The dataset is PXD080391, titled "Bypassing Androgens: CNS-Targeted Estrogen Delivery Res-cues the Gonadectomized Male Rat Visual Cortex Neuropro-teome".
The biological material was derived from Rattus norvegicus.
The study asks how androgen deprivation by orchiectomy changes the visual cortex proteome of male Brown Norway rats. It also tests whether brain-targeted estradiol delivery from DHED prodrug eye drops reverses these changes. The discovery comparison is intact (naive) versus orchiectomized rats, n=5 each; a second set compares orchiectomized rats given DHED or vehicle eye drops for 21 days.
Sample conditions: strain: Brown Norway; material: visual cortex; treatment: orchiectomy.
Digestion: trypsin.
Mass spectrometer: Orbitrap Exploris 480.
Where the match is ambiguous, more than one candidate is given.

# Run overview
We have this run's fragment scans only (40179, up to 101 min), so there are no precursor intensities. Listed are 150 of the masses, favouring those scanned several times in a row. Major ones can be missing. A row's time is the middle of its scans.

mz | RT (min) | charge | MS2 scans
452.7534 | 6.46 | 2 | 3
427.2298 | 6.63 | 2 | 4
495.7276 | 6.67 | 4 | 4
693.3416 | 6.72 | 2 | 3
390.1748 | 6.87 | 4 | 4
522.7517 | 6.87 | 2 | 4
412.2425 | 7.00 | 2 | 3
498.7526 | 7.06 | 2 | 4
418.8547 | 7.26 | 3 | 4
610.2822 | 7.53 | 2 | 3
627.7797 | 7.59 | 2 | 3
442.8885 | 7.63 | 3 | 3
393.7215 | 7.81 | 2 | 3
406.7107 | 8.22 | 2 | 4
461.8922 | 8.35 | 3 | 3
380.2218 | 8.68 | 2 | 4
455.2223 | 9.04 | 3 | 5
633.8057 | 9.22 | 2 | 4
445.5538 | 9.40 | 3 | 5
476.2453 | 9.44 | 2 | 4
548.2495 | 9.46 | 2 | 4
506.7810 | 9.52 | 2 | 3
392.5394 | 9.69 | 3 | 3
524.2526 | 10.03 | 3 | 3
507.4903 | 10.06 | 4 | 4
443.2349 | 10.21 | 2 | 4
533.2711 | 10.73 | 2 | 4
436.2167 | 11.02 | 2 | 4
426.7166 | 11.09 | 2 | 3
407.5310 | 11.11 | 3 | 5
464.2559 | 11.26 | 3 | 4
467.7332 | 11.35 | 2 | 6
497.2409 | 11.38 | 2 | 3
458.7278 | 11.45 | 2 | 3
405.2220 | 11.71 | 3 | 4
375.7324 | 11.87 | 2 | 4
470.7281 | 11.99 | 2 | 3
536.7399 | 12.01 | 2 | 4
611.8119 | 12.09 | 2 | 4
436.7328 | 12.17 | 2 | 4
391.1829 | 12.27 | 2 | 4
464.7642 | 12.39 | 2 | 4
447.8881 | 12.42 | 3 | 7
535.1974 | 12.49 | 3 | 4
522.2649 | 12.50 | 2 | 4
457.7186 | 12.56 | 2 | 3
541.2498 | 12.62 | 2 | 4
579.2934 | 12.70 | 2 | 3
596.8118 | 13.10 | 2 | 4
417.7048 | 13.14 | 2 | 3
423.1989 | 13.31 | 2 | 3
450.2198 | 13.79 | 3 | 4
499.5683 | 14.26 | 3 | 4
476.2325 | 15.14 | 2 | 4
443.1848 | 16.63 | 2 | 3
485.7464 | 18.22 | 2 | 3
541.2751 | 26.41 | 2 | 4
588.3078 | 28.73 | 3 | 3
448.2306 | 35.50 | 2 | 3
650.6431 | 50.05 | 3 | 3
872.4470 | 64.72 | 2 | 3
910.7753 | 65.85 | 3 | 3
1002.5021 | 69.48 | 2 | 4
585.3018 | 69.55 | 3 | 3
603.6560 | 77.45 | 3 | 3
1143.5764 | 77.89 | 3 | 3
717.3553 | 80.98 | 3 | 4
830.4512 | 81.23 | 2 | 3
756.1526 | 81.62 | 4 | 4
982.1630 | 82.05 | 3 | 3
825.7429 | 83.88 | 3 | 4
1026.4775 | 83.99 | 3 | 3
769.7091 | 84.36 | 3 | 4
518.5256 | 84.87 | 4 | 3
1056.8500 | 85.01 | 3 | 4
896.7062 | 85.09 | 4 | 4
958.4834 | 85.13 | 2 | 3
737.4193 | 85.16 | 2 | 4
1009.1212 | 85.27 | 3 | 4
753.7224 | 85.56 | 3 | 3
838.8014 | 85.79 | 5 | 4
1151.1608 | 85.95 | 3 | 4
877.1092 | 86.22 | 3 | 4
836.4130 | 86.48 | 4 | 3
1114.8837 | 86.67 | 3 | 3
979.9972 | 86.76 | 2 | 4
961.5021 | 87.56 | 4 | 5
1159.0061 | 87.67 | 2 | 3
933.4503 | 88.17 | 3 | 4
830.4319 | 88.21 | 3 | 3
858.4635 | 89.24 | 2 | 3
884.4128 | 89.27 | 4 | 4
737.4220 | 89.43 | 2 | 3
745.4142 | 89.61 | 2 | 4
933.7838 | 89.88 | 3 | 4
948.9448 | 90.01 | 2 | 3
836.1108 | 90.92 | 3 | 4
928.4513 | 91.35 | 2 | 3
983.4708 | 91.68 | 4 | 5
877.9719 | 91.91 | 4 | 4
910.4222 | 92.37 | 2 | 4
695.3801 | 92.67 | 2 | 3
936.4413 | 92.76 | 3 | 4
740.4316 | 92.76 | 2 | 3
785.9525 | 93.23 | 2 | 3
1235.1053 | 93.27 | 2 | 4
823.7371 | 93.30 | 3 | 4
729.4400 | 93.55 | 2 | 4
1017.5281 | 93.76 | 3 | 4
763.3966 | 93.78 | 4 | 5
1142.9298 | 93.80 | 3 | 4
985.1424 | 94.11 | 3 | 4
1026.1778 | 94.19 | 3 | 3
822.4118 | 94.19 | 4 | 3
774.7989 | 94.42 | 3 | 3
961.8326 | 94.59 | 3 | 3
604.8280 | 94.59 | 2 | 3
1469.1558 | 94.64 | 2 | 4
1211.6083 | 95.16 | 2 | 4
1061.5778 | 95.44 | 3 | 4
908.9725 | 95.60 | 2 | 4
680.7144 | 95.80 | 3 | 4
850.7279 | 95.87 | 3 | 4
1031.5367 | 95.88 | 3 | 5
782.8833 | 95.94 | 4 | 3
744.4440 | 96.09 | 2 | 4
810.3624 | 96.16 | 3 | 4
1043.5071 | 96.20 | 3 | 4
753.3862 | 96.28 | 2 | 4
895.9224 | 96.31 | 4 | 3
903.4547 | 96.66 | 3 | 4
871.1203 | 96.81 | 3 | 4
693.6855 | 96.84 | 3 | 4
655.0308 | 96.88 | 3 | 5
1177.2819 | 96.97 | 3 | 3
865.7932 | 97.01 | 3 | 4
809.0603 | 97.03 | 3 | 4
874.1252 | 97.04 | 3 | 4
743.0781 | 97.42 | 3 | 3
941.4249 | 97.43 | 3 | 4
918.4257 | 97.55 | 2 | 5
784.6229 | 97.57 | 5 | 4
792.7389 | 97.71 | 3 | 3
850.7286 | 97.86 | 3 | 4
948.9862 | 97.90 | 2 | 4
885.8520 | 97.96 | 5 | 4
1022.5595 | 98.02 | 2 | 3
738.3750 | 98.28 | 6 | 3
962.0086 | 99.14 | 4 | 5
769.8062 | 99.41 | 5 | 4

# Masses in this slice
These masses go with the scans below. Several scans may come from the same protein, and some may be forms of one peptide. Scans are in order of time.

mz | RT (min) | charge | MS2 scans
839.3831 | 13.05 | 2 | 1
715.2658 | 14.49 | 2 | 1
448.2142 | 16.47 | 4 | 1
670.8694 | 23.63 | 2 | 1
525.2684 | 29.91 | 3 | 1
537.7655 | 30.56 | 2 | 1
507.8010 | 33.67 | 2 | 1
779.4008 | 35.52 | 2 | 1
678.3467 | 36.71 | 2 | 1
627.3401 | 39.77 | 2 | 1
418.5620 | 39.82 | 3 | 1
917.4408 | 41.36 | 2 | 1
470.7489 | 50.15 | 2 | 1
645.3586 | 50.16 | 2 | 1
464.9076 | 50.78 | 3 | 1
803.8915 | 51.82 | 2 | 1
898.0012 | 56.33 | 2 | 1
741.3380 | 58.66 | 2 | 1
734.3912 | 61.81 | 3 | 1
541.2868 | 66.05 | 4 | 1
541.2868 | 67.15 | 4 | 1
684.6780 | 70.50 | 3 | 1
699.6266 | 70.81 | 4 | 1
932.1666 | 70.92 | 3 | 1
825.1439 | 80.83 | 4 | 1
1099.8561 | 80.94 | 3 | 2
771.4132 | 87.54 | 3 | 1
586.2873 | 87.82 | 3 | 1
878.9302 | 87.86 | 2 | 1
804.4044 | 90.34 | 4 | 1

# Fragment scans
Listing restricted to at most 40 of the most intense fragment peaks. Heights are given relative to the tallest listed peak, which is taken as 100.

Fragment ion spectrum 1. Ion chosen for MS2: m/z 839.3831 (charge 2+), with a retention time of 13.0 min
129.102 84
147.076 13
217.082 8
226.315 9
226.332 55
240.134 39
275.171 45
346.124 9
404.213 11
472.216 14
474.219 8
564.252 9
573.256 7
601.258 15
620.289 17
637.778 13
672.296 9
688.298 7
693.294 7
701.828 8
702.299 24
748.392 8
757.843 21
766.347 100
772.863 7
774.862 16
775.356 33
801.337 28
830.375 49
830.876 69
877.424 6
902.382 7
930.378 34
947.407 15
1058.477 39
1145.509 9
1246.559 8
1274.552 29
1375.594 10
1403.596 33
Peak assignments: no ion series assigned
Matches: unknown

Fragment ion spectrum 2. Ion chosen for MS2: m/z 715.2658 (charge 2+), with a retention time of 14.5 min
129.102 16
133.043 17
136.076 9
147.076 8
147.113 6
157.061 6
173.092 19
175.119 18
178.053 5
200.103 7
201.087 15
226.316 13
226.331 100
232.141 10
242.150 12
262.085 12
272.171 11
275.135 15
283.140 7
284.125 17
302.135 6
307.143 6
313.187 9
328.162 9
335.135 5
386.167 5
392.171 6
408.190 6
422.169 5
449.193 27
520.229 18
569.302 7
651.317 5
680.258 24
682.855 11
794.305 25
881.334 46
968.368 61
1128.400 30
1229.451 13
Peak assignments: y1 175.119; y2 232.141; y3 392.171; y4 449.193; y5 520.229; y6 680.258; y7 794.305; y8 881.334; y9 968.368; y10 1128.400; y11 1229.451; b2 201.087; b3 302.135; b3-H2O 284.125; a2 173.092; int TC(+57.02) 262.085; imm C(cam) 133.043
Matches:
- EATC(+57.02)SSNC(+57.02)AGC(+57.02)GR [0.99]

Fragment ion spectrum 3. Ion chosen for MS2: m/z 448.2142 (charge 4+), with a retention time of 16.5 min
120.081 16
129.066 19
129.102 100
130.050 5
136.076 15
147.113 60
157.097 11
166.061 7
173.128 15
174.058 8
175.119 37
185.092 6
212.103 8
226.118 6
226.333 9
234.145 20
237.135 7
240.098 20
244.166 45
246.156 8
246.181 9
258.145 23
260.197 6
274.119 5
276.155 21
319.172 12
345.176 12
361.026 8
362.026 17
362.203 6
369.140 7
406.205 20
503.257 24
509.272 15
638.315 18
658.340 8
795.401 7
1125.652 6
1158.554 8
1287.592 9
Peak assignments: y1 175.119; y3 319.172; y4 406.205; y5 503.257; b2 185.092; b10 1158.554; b11 1287.592; a2 157.097; imm F 120.081
Matches:
- SPQHFHRPGNEPSSGR [0.90]

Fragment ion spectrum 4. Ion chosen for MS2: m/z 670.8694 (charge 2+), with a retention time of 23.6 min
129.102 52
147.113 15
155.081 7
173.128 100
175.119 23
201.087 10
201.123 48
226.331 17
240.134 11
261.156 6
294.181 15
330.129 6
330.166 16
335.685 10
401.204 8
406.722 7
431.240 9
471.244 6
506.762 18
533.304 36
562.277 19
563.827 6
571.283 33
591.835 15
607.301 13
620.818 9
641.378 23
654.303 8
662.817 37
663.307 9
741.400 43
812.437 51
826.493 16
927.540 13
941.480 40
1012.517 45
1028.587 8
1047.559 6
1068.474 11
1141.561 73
Peak assignments: y1 147.113; y2 294.181; y3 431.240; y5 641.378; y7 826.493; y8 927.540; y9 1028.587; y11++ 591.835; b11 1047.559; y1-H2O 129.102
Matches:
- GTGPTTGKPLHFK [0.90]

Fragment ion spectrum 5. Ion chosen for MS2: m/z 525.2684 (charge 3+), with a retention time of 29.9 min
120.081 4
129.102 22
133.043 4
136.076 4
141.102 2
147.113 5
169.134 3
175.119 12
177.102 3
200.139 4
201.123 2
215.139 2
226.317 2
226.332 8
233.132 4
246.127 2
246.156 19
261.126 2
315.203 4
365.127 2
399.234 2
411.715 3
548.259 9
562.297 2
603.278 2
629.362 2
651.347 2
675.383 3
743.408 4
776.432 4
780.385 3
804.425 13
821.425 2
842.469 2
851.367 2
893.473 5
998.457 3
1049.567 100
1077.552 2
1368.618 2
Peak assignments: y1 147.113; y3 315.203; y6 629.362; y7 743.408; y8 842.469; b2 261.126; b5 603.278; y1-H2O 129.102; y2-H2O 200.139; y2-NH3 201.123; a2 233.132
Matches:
- M(+15.99)LENVEVNGEKPAK [0.90]
Probable second peptide in the scan: RIEYIEAR, 2+, precursor 525.29. Ions: y1 175.119; y2 246.156; b3 399.234; b4 562.297; y5 651.347; b5 675.383; y6 780.385; b6 804.425; y7 893.473

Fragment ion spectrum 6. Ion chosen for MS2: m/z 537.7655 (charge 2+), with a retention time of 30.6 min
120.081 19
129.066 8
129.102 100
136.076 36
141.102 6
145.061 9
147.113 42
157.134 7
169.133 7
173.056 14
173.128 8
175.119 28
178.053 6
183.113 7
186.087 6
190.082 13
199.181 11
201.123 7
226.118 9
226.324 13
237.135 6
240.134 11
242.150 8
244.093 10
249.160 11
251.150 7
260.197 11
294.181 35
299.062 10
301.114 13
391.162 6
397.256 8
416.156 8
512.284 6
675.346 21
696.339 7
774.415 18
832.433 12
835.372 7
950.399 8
Peak assignments: y1 147.113; y2 260.197; y3 397.256; y4 512.284; y5 675.346; y6 774.415; b2 173.056; b3 301.114; y1-H2O 129.102; a2 145.061; int YDH 416.156; imm Y 136.076
Matches:
- DGQVYDHLK [0.99]

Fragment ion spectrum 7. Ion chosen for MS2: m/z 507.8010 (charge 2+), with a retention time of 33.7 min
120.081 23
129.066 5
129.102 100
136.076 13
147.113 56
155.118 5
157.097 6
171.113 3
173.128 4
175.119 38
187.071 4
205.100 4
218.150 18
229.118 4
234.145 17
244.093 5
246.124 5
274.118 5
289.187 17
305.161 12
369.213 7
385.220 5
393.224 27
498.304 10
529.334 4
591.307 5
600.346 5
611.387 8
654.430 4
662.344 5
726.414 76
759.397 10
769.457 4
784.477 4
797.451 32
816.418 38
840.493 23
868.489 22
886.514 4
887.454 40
Peak assignments: y1 147.113; y2 218.150; y3 289.187; b3 385.220; b4 498.304; b5 611.387; b6 726.414; b7 797.451; b8 868.489; y1-H2O 129.102; a7 769.457; a8 840.493
Matches:
- RVELLDAAK [0.99]
Probable second peptide in the scan: KAGPAWMVR, 2+, precursor 508.28. Ions: y1 175.119; y4 591.307; y5 662.344; y6 759.397; y7 816.418; y8 887.454

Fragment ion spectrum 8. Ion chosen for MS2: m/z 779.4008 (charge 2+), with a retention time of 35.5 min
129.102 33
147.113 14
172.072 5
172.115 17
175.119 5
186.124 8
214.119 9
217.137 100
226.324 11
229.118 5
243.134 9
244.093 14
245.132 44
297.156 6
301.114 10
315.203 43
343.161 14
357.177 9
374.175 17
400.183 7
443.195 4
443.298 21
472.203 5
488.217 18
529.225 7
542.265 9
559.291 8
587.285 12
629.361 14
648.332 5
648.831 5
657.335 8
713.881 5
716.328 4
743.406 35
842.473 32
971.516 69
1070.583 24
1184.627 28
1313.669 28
Compared with scan 5, the neutral mass is about 16.00 Da lighter. Shared peaks include that scan's y1, y3, y6, y7 and y8. Moved by the same mass: scan 5's b2 to 245.132, b5 to 587.285.
Peak assignments: y1 147.113; y3 315.203; y4 443.298; y6 629.361; y7 743.406; y8 842.473; y9 971.516; y10 1070.583; y11 1184.627; y12 1313.669; y12++ 657.335; y13++ 713.881; b2 245.132; b3 374.175; b4 488.217; b5 587.285; b6 716.328; y1-H2O 129.102; y12-H2O++ 648.332; y12-NH3++ 648.831; a2 217.137; a5 559.291; int NG 172.072; int NV-CO 186.124; int NV 214.119; int VE 229.118; int LE 243.134; int EN 244.093; int NGE 301.114; int ENV 343.161; int LEN 357.177; int EVNG 400.183; int ENVE 472.203
Matches:
- MLENVEVNGEKPAK [0.99]

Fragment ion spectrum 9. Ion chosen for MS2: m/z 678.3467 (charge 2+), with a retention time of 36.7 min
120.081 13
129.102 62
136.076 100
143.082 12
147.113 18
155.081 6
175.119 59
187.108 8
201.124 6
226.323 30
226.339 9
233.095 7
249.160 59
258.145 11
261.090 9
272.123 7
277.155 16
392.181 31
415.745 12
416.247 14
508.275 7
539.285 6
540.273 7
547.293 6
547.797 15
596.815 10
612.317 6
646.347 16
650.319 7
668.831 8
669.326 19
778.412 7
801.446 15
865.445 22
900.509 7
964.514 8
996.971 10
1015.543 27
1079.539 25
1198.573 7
Peak assignments: y1 147.113; y5 650.319; y6 778.412; y7 865.445; y8 964.514; y9 1079.539; y9++ 540.273; y10++ 596.815; b2 277.155; b3 392.181; y1-H2O 129.102; y2-H2O 258.145; y7-CH4SO 801.446; y8-CH4SO 900.509; y9-CH4SO 1015.543; y9-CH4SO++ 508.275; a2 249.160; parent-CH4SO++ 646.347; int VS 187.108; imm Y 136.076
Matches:
- YLDVSKNM(+15.99)LEK [0.99]

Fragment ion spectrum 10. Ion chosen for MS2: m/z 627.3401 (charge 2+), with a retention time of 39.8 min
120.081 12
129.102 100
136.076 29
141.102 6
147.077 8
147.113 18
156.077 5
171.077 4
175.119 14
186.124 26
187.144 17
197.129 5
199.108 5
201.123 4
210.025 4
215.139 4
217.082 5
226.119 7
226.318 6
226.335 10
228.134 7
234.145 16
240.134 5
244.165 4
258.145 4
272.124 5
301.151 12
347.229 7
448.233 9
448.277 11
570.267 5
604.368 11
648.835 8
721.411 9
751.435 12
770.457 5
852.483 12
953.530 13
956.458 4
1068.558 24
Peak assignments: y1 147.113; y2 234.145; y3 347.229; y4 448.277; y6 604.368; y7 751.435; y8 852.483; y9 953.530; y10 1068.558; b2 186.124; b3 301.151; y1-H2O 129.102; int GVT-H2O 240.134; int GVT 258.145; imm F 120.081
Matches:
- GKDTTFGVTLSK [0.99]

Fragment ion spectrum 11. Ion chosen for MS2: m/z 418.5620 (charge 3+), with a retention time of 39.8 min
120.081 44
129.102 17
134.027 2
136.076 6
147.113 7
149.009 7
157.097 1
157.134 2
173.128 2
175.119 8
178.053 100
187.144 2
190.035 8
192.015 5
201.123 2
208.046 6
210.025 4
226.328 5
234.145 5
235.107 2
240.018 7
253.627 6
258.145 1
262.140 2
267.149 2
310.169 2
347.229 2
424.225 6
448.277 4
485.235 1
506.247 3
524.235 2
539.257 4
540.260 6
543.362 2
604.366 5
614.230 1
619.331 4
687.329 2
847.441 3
The same neutral mass as scan 10, in a different charge state and at about the same time. Recurring here: scan 10's y1, y2, y3, y4 and y6.
Peak assignments: y1 147.113; y2 234.145; y3 347.229; y4 448.277; y6 604.366; y1-H2O 129.102; b5-H2O 485.235; int GVT 258.145; imm F 120.081
Matches:
- GKDTTFGVTLSK [0.90]

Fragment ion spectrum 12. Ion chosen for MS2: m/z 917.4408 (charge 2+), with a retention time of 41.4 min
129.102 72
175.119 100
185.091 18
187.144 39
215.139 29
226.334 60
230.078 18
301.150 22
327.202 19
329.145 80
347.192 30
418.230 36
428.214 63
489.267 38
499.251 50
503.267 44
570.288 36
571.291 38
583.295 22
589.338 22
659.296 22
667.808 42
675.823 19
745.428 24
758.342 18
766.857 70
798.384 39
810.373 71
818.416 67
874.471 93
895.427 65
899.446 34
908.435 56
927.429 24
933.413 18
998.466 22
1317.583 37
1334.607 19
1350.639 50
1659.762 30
Peak assignments: y1 175.119; y4 503.267; y12 1334.607; y12++ 667.808; y14++ 766.857; y15++ 810.373; b2 215.139; b16 1659.762; y8-NH3 933.413; y12-NH3 1317.583; y12-NH3++ 659.296; y14-NH3++ 758.342; a2 187.144; parent-H2O++ 908.435
Matches:
- TLSPTPSAEGFQDGRDR [0.90]

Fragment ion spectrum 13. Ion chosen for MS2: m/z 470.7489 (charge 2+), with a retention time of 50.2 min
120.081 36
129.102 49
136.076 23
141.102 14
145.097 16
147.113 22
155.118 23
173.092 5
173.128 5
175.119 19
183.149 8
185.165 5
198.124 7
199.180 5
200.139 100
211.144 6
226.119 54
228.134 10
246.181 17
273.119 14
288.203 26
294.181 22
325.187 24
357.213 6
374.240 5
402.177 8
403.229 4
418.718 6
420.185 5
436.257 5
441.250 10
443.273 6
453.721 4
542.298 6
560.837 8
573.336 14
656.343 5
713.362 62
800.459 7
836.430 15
Peak assignments: y1 147.113; y2 294.181; y3 441.250; y4 542.298; y5 656.343; y6 713.362; b2 228.134; y1-H2O 129.102; a2 200.139; int GNT 273.119; int GNTF 420.185; imm F 120.081
Matches:
- NIGNTFFK [0.99]

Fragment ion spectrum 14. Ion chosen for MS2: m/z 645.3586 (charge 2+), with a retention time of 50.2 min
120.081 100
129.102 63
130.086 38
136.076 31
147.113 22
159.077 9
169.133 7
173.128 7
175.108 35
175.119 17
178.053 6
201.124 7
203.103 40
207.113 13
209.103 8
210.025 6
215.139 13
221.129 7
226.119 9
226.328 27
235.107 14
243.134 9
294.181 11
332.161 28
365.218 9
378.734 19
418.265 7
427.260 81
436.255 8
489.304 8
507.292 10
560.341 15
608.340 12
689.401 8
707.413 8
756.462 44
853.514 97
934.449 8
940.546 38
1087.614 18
Peak assignments: y1 147.113; y4 418.265; y5 489.304; y6 560.341; y8 756.462; y8++ 378.734; y9 853.514; y9++ 427.260; y10 940.546; y11 1087.614; b2 203.103; y1-H2O 129.102; y1-NH3 130.086; b3-H2O 332.161; a2 175.108; int TV-CO 173.128; int TV 201.124; int FS-CO 207.113; int FS 235.107; int PPV 294.181; int PPVA 365.218; int PPVAA 436.255; int PPVAAA 507.292; imm F 120.081
Matches:
- TTFSPPVAAATVK [0.99]

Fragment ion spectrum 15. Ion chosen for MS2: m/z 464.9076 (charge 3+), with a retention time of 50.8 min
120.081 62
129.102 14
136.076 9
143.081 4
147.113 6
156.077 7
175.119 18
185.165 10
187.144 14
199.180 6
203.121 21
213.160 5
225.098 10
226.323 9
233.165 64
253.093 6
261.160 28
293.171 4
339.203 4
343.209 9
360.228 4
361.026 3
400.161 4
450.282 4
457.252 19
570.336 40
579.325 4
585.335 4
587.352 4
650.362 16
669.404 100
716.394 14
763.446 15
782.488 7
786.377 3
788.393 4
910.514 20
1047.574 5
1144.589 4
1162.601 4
Peak assignments: no ion series assigned
Matches: unassigned
Seems to contain ions of: FIVLNPAR, 2+, precursor 465.28. Ions: y1 175.119; b2 261.160; y3 343.209; b3 360.228; y4 457.252; y5 570.336; b5 587.352; y6 669.404; y7 782.488

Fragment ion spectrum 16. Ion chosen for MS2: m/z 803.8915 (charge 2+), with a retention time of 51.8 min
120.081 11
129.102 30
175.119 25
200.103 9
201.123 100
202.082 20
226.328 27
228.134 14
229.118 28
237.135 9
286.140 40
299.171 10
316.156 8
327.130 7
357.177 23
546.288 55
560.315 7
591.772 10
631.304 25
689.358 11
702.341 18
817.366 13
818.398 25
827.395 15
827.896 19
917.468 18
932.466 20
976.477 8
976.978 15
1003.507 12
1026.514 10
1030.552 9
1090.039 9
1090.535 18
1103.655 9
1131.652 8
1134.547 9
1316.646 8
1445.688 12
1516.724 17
Peak assignments: y6 546.288; y10 932.466; y11 1003.507; y12 1134.547; b2 202.082; y1-H2O 129.102
Matches:
- SNLSAMAGSEIPGGSTK [0.90]
Probable second peptide in the scan: DLGAVAQVHAENGDIVEEEQKR, 3+, precursor 803.07. Ions: y1 175.119; b2 229.118; b3 286.140; b4 357.177; y4 560.315; y5 689.358; y6 818.398; y7 917.468; y8 1030.552; y11 1316.646; y12 1445.688; y13 1516.724

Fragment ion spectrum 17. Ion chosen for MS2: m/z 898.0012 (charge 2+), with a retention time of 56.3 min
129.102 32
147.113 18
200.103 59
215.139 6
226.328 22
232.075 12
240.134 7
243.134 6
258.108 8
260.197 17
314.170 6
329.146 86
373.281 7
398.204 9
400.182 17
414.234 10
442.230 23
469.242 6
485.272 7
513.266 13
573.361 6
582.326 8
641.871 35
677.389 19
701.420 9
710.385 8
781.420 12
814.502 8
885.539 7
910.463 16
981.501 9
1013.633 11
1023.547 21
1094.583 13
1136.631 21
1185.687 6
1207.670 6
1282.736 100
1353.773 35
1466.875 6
Peak assignments: y1 147.113; y2 260.197; y3 373.281; y5 573.361; y6 701.420; y7 814.502; y8 885.539; y9 1013.633; y11 1185.687; y12 1282.736; y12++ 641.871; y13 1353.773; y13++ 677.389; b2 200.103; b3 329.146; b4 442.230; b5 513.266; b9 910.463; b10 981.501; b11 1094.583; y1-H2O 129.102; a4 414.234; a5 485.272; int EI-CO 215.139; int EI 243.134; int QE 258.108; int EIA 314.170; int PGDK 398.204; int PGDKA 469.242; int PGDKAI 582.326
Matches:
- AQEIAPGDKAIQAELLK [0.99]

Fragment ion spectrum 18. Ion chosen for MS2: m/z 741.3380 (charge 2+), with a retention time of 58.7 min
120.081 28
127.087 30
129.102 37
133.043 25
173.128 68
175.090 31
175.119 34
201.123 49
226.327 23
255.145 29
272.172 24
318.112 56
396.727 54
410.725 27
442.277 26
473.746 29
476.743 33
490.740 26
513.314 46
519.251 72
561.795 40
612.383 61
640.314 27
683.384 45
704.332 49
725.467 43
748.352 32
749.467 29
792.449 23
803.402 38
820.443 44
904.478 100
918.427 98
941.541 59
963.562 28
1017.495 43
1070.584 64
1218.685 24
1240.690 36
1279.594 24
Peak assignments: y1 175.119; y6 704.332; y7 803.402; y8 918.427; y9 1017.495; y11 1279.594; b3 318.112; a2 175.090; imm F 120.081
Matches:
- AMDFVDVTENNAR [0.99]

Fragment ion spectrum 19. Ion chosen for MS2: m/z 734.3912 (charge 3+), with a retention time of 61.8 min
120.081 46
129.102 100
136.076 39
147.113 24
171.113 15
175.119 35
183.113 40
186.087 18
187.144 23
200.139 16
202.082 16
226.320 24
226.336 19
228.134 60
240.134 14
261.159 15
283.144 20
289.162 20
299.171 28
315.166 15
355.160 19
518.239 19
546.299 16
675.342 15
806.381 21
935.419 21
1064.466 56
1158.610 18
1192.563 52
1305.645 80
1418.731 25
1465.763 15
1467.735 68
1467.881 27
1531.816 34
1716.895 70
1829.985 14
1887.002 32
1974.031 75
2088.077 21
Peak assignments: y1 175.119; y2 289.162; y4 546.299; y5 675.342; y6 806.381; y7 935.419; y8 1064.466; y9 1192.563; y10 1305.645; y11 1418.731; y12 1531.816; y14 1716.895; y15 1829.985; y16 1887.002; y17 1974.031; y18 2088.077; b2 228.134; b3 315.166; b4-NH3 355.160; a2 200.139; int GL 171.113; int GQ 186.087; int NS 202.082; int LGQ 299.171
Matches:
- LNSGLGQLILKEEMEKENR [0.99]

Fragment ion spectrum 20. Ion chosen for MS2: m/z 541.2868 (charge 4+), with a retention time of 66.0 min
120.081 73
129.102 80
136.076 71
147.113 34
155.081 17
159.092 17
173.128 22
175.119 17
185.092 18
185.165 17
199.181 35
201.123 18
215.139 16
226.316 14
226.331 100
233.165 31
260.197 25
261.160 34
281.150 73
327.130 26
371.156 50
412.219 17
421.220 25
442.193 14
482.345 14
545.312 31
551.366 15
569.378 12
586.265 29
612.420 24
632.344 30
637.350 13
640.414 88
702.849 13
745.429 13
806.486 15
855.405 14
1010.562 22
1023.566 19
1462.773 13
Peak assignments: y1 147.113; y2 260.197; b12++ 702.849; y1-H2O 129.102; imm Y 136.076; imm W 159.092
Matches:
- KAQGWQGLKEYDQALADLK [0.60]
- something else [0.40]

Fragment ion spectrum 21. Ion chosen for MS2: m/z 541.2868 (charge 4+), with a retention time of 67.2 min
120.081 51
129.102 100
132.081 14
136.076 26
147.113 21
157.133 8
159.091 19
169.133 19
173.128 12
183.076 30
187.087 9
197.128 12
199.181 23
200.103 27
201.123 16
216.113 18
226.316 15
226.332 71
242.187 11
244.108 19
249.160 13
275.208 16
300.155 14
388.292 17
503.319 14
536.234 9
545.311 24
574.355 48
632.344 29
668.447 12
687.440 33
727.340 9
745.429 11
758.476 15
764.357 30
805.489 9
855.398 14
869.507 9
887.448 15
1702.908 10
Peak assignments: y1 147.113; y2 275.208; y3 388.292; y4 503.319; y5 574.355; y6 687.440; y7 758.476; b2 200.103; y1-H2O 129.102; y8-NH3 869.507; y15-NH3 1702.908; b2-NH3 183.076; int LAD 300.155; int KEYD 536.234; imm Y 136.076; imm W 159.091
Matches:
- AQGWQGLKEYDQALADLKK [0.90]

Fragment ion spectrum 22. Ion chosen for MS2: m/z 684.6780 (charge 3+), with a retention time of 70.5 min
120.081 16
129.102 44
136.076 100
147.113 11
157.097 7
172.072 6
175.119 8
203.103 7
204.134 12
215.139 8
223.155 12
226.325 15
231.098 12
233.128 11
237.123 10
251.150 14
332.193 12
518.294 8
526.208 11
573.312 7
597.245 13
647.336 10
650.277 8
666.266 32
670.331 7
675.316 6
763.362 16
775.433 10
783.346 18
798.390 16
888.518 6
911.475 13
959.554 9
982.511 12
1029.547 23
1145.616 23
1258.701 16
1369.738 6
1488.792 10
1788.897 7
Peak assignments: y1 147.113; y9 1029.547; b5 650.277; b6 763.362; y1-H2O 129.102; imm Y 136.076
Matches:
- NKEDYIPYPSIEEVVEK [0.90]
Probable second peptide in the scan: GVTEAIQNFSFR, 2+, precursor 684.85. Ions: b2 157.097; y1 175.119; y5 670.331; y6 798.390; y7 911.475; y8 982.511

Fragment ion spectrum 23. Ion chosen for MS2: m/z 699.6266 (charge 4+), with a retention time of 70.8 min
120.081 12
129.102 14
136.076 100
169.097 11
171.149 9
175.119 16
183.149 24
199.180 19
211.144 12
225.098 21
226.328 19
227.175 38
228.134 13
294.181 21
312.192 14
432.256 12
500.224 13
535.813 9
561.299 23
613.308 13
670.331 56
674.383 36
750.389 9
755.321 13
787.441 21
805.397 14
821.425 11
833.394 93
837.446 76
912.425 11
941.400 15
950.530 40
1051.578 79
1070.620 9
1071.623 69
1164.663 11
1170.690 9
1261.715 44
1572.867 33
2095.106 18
Peak assignments: y7 837.446; y8 950.530; y14 1572.867; b7 750.389; b8 821.425; y1-H2O 129.102; imm F 120.081
Matches:
- HLVTGQNANSTVPAVQNLLFLC(+57.02)GGRK isolated at M+1 [0.60]
- something else [0.40]

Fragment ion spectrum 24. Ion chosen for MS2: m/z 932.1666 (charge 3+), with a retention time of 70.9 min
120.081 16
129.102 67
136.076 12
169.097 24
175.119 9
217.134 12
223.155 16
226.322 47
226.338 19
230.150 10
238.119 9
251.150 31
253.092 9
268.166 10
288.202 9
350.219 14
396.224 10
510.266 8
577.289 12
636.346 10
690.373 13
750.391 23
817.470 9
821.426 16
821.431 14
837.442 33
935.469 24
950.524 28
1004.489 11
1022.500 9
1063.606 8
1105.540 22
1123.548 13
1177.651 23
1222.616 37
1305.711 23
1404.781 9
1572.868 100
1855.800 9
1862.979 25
Peak assignments: y5 577.289; y6 690.373; y7 837.442; y8 950.524; y9 1063.606; y10 1177.651; y11 1305.711; y12 1404.781; y14 1572.868; b2 251.150; b3 350.219; b6 636.346; b7 750.391; b8 821.426; b9 935.469; b10 1022.500; b11 1123.548; b12 1222.616; y1-H2O 129.102; b4-H2O++ 217.134; b10-H2O 1004.489; b11-H2O 1105.540; a2 223.155; int PA 169.097; int VPA 268.166; int PAVQ 396.224; int PAVQN 510.266; imm F 120.081
Matches:
- HLVTGQNANSTVPAVQNLLFLC(+57.02)GGRK [0.99]

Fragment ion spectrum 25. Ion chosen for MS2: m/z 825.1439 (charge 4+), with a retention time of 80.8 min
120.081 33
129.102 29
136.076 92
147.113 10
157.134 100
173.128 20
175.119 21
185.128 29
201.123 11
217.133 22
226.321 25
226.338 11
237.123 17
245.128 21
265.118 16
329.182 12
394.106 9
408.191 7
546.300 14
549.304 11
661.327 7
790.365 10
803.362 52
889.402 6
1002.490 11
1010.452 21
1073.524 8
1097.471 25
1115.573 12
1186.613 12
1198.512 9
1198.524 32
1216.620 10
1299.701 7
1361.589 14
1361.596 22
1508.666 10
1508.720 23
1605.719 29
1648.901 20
Peak assignments: y1 175.119; y4 546.300; y5 661.327; y6 790.365; y8 1010.452; y10 1198.524; y11 1361.596; y12 1508.666; y13 1605.719; y13++ 803.362; b2 185.128; b9 1073.524; b10 1186.613; b11 1299.701; a2 157.134; int PF-CO 217.133; int TY-CO 237.123; int PF 245.128; int TY 265.118; int PFY 408.191; imm F 120.081; imm Y 136.076
Matches:
- AIYDIERPDLITYEPFYTSGYEDKQDR [0.99]

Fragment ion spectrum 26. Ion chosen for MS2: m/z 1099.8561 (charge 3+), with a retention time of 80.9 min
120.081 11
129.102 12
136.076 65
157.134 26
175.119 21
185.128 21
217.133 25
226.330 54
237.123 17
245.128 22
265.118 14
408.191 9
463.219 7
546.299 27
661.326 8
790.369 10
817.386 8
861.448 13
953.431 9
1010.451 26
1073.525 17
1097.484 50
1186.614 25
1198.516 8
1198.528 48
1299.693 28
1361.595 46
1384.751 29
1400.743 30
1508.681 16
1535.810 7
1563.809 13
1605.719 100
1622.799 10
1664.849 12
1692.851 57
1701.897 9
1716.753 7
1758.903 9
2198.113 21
The same neutral mass as scan 25, in a different charge state and at about the same time. Recurring here: scan 25's y1, y4, y5, y6, y8, y10, y11 and y13.
Peak assignments: y1 175.119; y4 546.299; y5 661.326; y6 790.369; y7 953.431; y8 1010.451; y9 1097.484; y10 1198.528; y11 1361.595; y13 1605.719; b2 185.128; b4 463.219; b7 861.448; b9 1073.525; b10 1186.614; b11 1299.693; b12 1400.743; b13 1563.809; b14 1692.851; y14-H2O 1716.753; a2 157.134; a13 1535.810; a14 1664.849; int PF-CO 217.133; int TY-CO 237.123; int PF 245.128; int TY 265.118; int PFY 408.191; imm F 120.081; imm Y 136.076
Matches:
- AIYDIERPDLITYEPFYTSGYEDKQDR [0.99]

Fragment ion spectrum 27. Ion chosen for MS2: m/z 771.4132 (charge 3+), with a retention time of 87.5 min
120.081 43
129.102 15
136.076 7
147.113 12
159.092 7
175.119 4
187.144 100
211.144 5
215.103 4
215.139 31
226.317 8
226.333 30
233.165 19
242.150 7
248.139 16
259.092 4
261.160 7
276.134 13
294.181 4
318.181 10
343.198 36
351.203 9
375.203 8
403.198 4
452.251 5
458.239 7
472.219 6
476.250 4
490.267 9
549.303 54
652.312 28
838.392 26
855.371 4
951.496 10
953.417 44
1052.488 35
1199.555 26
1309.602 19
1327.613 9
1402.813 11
Peak assignments: y1 147.113; y9 951.496; y9++ 476.250; y13 1402.813; b2 261.160; y1-H2O 129.102; a2 233.165; imm F 120.081; imm Y 136.076
Matches:
- FLEEEVYPLLKPYGSVMAVK [0.60]
- something else [0.40]

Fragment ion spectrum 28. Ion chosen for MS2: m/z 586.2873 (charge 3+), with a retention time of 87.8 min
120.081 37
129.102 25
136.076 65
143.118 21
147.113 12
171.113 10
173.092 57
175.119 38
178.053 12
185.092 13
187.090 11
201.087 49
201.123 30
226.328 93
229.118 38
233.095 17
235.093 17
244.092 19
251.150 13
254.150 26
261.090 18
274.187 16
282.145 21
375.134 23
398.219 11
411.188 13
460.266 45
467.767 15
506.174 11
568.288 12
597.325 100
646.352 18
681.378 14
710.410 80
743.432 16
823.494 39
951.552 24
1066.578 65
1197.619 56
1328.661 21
Peak assignments: y1 175.119; y2 274.187; y3 460.266; y4 597.325; y5 710.410; y6 823.494; y7 951.552; y8 1066.578; y9 1197.619; y10 1328.661; b2 201.087; y7-NH3++ 467.767; b3-H2O 282.145; b4-H2O 411.188; a2 173.092; int AV-CO 143.118; int AV 171.113; int VE-CO 201.123; int VE 229.118; int EM-CO 233.095; int DQ 244.092; int IH 251.150; int EM 261.090; int MDQ 375.134; int MMDQ 506.174
Matches:
- EAVEMMDQIIHWVR [0.99]

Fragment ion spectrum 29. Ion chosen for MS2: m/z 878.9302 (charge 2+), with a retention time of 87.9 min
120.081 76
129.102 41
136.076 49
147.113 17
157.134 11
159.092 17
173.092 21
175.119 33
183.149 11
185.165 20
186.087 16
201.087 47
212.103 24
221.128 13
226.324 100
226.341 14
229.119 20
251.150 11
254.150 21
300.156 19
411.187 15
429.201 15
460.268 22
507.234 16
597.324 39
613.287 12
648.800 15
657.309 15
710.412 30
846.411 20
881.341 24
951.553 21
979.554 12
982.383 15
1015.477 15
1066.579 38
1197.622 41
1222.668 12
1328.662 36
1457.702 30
The same neutral mass as scan 28, at another charge and at about the same time. The peaks in common include scan 28's y1, y3, y4, y5, y7, y8, y9 and y10.
Peak assignments: y1 175.119; y3 460.268; y4 597.324; y5 710.412; y7 951.553; y8 1066.579; y9 1197.622; y10 1328.662; y11 1457.702; b2 201.087; b3 300.156; b4 429.201; b4-H2O 411.187; a2 173.092; int VE 229.119; int IH 251.150; imm W 159.092
Matches:
- EAVEMMDQIIHWVR [0.99]

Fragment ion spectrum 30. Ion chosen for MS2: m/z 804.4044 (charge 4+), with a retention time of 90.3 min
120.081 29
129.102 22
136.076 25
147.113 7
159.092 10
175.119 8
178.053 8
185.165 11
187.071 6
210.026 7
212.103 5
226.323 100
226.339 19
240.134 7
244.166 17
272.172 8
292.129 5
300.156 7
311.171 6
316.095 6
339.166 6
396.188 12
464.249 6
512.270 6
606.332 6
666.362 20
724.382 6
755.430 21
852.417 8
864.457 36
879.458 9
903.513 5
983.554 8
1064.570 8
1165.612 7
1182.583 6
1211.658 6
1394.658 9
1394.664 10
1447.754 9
Peak assignments: y1 147.113; y6 666.362; y8 864.457; y10 1064.570; y11 1165.612; b2 187.071; b3 300.156; y1-H2O 129.102; imm F 120.081
Matches:
- EGLLSMANAGPNTNGSQFFITTVPTPHLDGK [0.60]
- something else [0.40]

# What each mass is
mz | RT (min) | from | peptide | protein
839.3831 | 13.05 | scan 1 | not assigned | -
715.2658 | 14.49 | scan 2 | EATC(+57.02)SSNC(+57.02)AGC(+57.02)GR | Ablim1
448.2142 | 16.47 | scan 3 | SPQHFHRPGNEPSSGR | Ablim1
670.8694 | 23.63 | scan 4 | GTGPTTGKPLHFK | Ppid
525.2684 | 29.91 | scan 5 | M(+15.99)LENVEVNGEKPAK | Ppid
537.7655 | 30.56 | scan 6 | DGQVYDHLK | Renbp
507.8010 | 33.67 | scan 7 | RVELLDAAK | Renbp
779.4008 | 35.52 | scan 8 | MLENVEVNGEKPAK | Ppid
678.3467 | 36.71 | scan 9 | YLDVSKNM(+15.99)LEK | Omg
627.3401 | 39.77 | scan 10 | GKDTTFGVTLSK | Omg
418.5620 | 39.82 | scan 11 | GKDTTFGVTLSK | Omg
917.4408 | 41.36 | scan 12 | TLSPTPSAEGFQDGRDR | Ablim1
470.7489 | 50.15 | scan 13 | NIGNTFFK | Ppid
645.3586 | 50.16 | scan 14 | TTFSPPVAAATVK | Rap1gap2
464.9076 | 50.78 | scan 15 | not assigned | -
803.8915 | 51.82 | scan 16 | SNLSAMAGSEIPGGSTK | Tjp2
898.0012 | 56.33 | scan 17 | AQEIAPGDKAIQAELLK | Ppid
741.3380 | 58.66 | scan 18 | AMDFVDVTENNAR | Gatd1
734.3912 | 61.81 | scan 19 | LNSGLGQLILKEEMEKENR | Ablim1
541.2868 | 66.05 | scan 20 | KAQGWQGLKEYDQALADLK (uncertain) | Ppid, if the peptide is right
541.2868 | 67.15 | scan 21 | AQGWQGLKEYDQALADLKK | Ppid
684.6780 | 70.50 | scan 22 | NKEDYIPYPSIEEVVEK | Rap1gap2
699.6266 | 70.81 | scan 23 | HLVTGQNANSTVPAVQNLLFLC(+57.02)GGRK isolated at M+1 (uncertain) | Gatd1, if the peptide is right
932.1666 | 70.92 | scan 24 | HLVTGQNANSTVPAVQNLLFLC(+57.02)GGRK | Gatd1
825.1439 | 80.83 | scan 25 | AIYDIERPDLITYEPFYTSGYEDKQDR | Ablim1
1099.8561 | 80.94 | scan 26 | AIYDIERPDLITYEPFYTSGYEDKQDR | Ablim1
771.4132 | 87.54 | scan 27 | FLEEEVYPLLKPYGSVMAVK (uncertain) | Adsl, if the peptide is right
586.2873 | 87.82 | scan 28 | EAVEMMDQIIHWVR | Renbp
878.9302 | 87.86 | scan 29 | EAVEMMDQIIHWVR | Renbp
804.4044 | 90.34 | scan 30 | EGLLSMANAGPNTNGSQFFITTVPTPHLDGK (uncertain) | Ppid, if the peptide is right

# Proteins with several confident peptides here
- Scans 2, 3, 12, 19, 25 and 26: 5 peptides of Actin-binding LIM protein 1 (Ablim1, A0A8I5ZVV8). These scans cover residues 246-258, 421-447, 456-472, 500-515 and 637-655 of its 805 residues.
- Scans 4, 5, 8, 13, 17 and 21: 5 peptides of Peptidyl-prolyl cis-trans isomerase D (Ppid, Q6DGG0). These scans cover residues 57-69, 161-174, 228-235 and 314-349 of its 370 residues. Scans 20 and 30 may belong here too.
- Scans 6, 7, 28 and 29: 3 peptides of N-acylglucosamine 2-epimerase (Renbp, P51607). These scans cover residues 45-53, 77-85 and 146-159 of its 419 residues.
- Scans 9, 10 and 11: 2 peptides of Oligodendrocyte-myelin glycoprotein (Omg, F7EYB9). These scans cover residues 130-140 and 312-323 of its 443 residues.
- Scans 14 and 22: 2 peptides of RAP1 GTPase activating protein 2 (Rap1gap2, A0A8I6AMZ1). These scans cover residues 158-174 and 618-630 of its 808 residues.
- Scans 18 and 24: 2 peptides of Glutamine amidotransferase-like class 1 domain-containing protein 1 (Gatd1, M0R4Z8). These scans cover residues 114-126 and 259-284 of its 284 residues. Scan 23 may belong here too.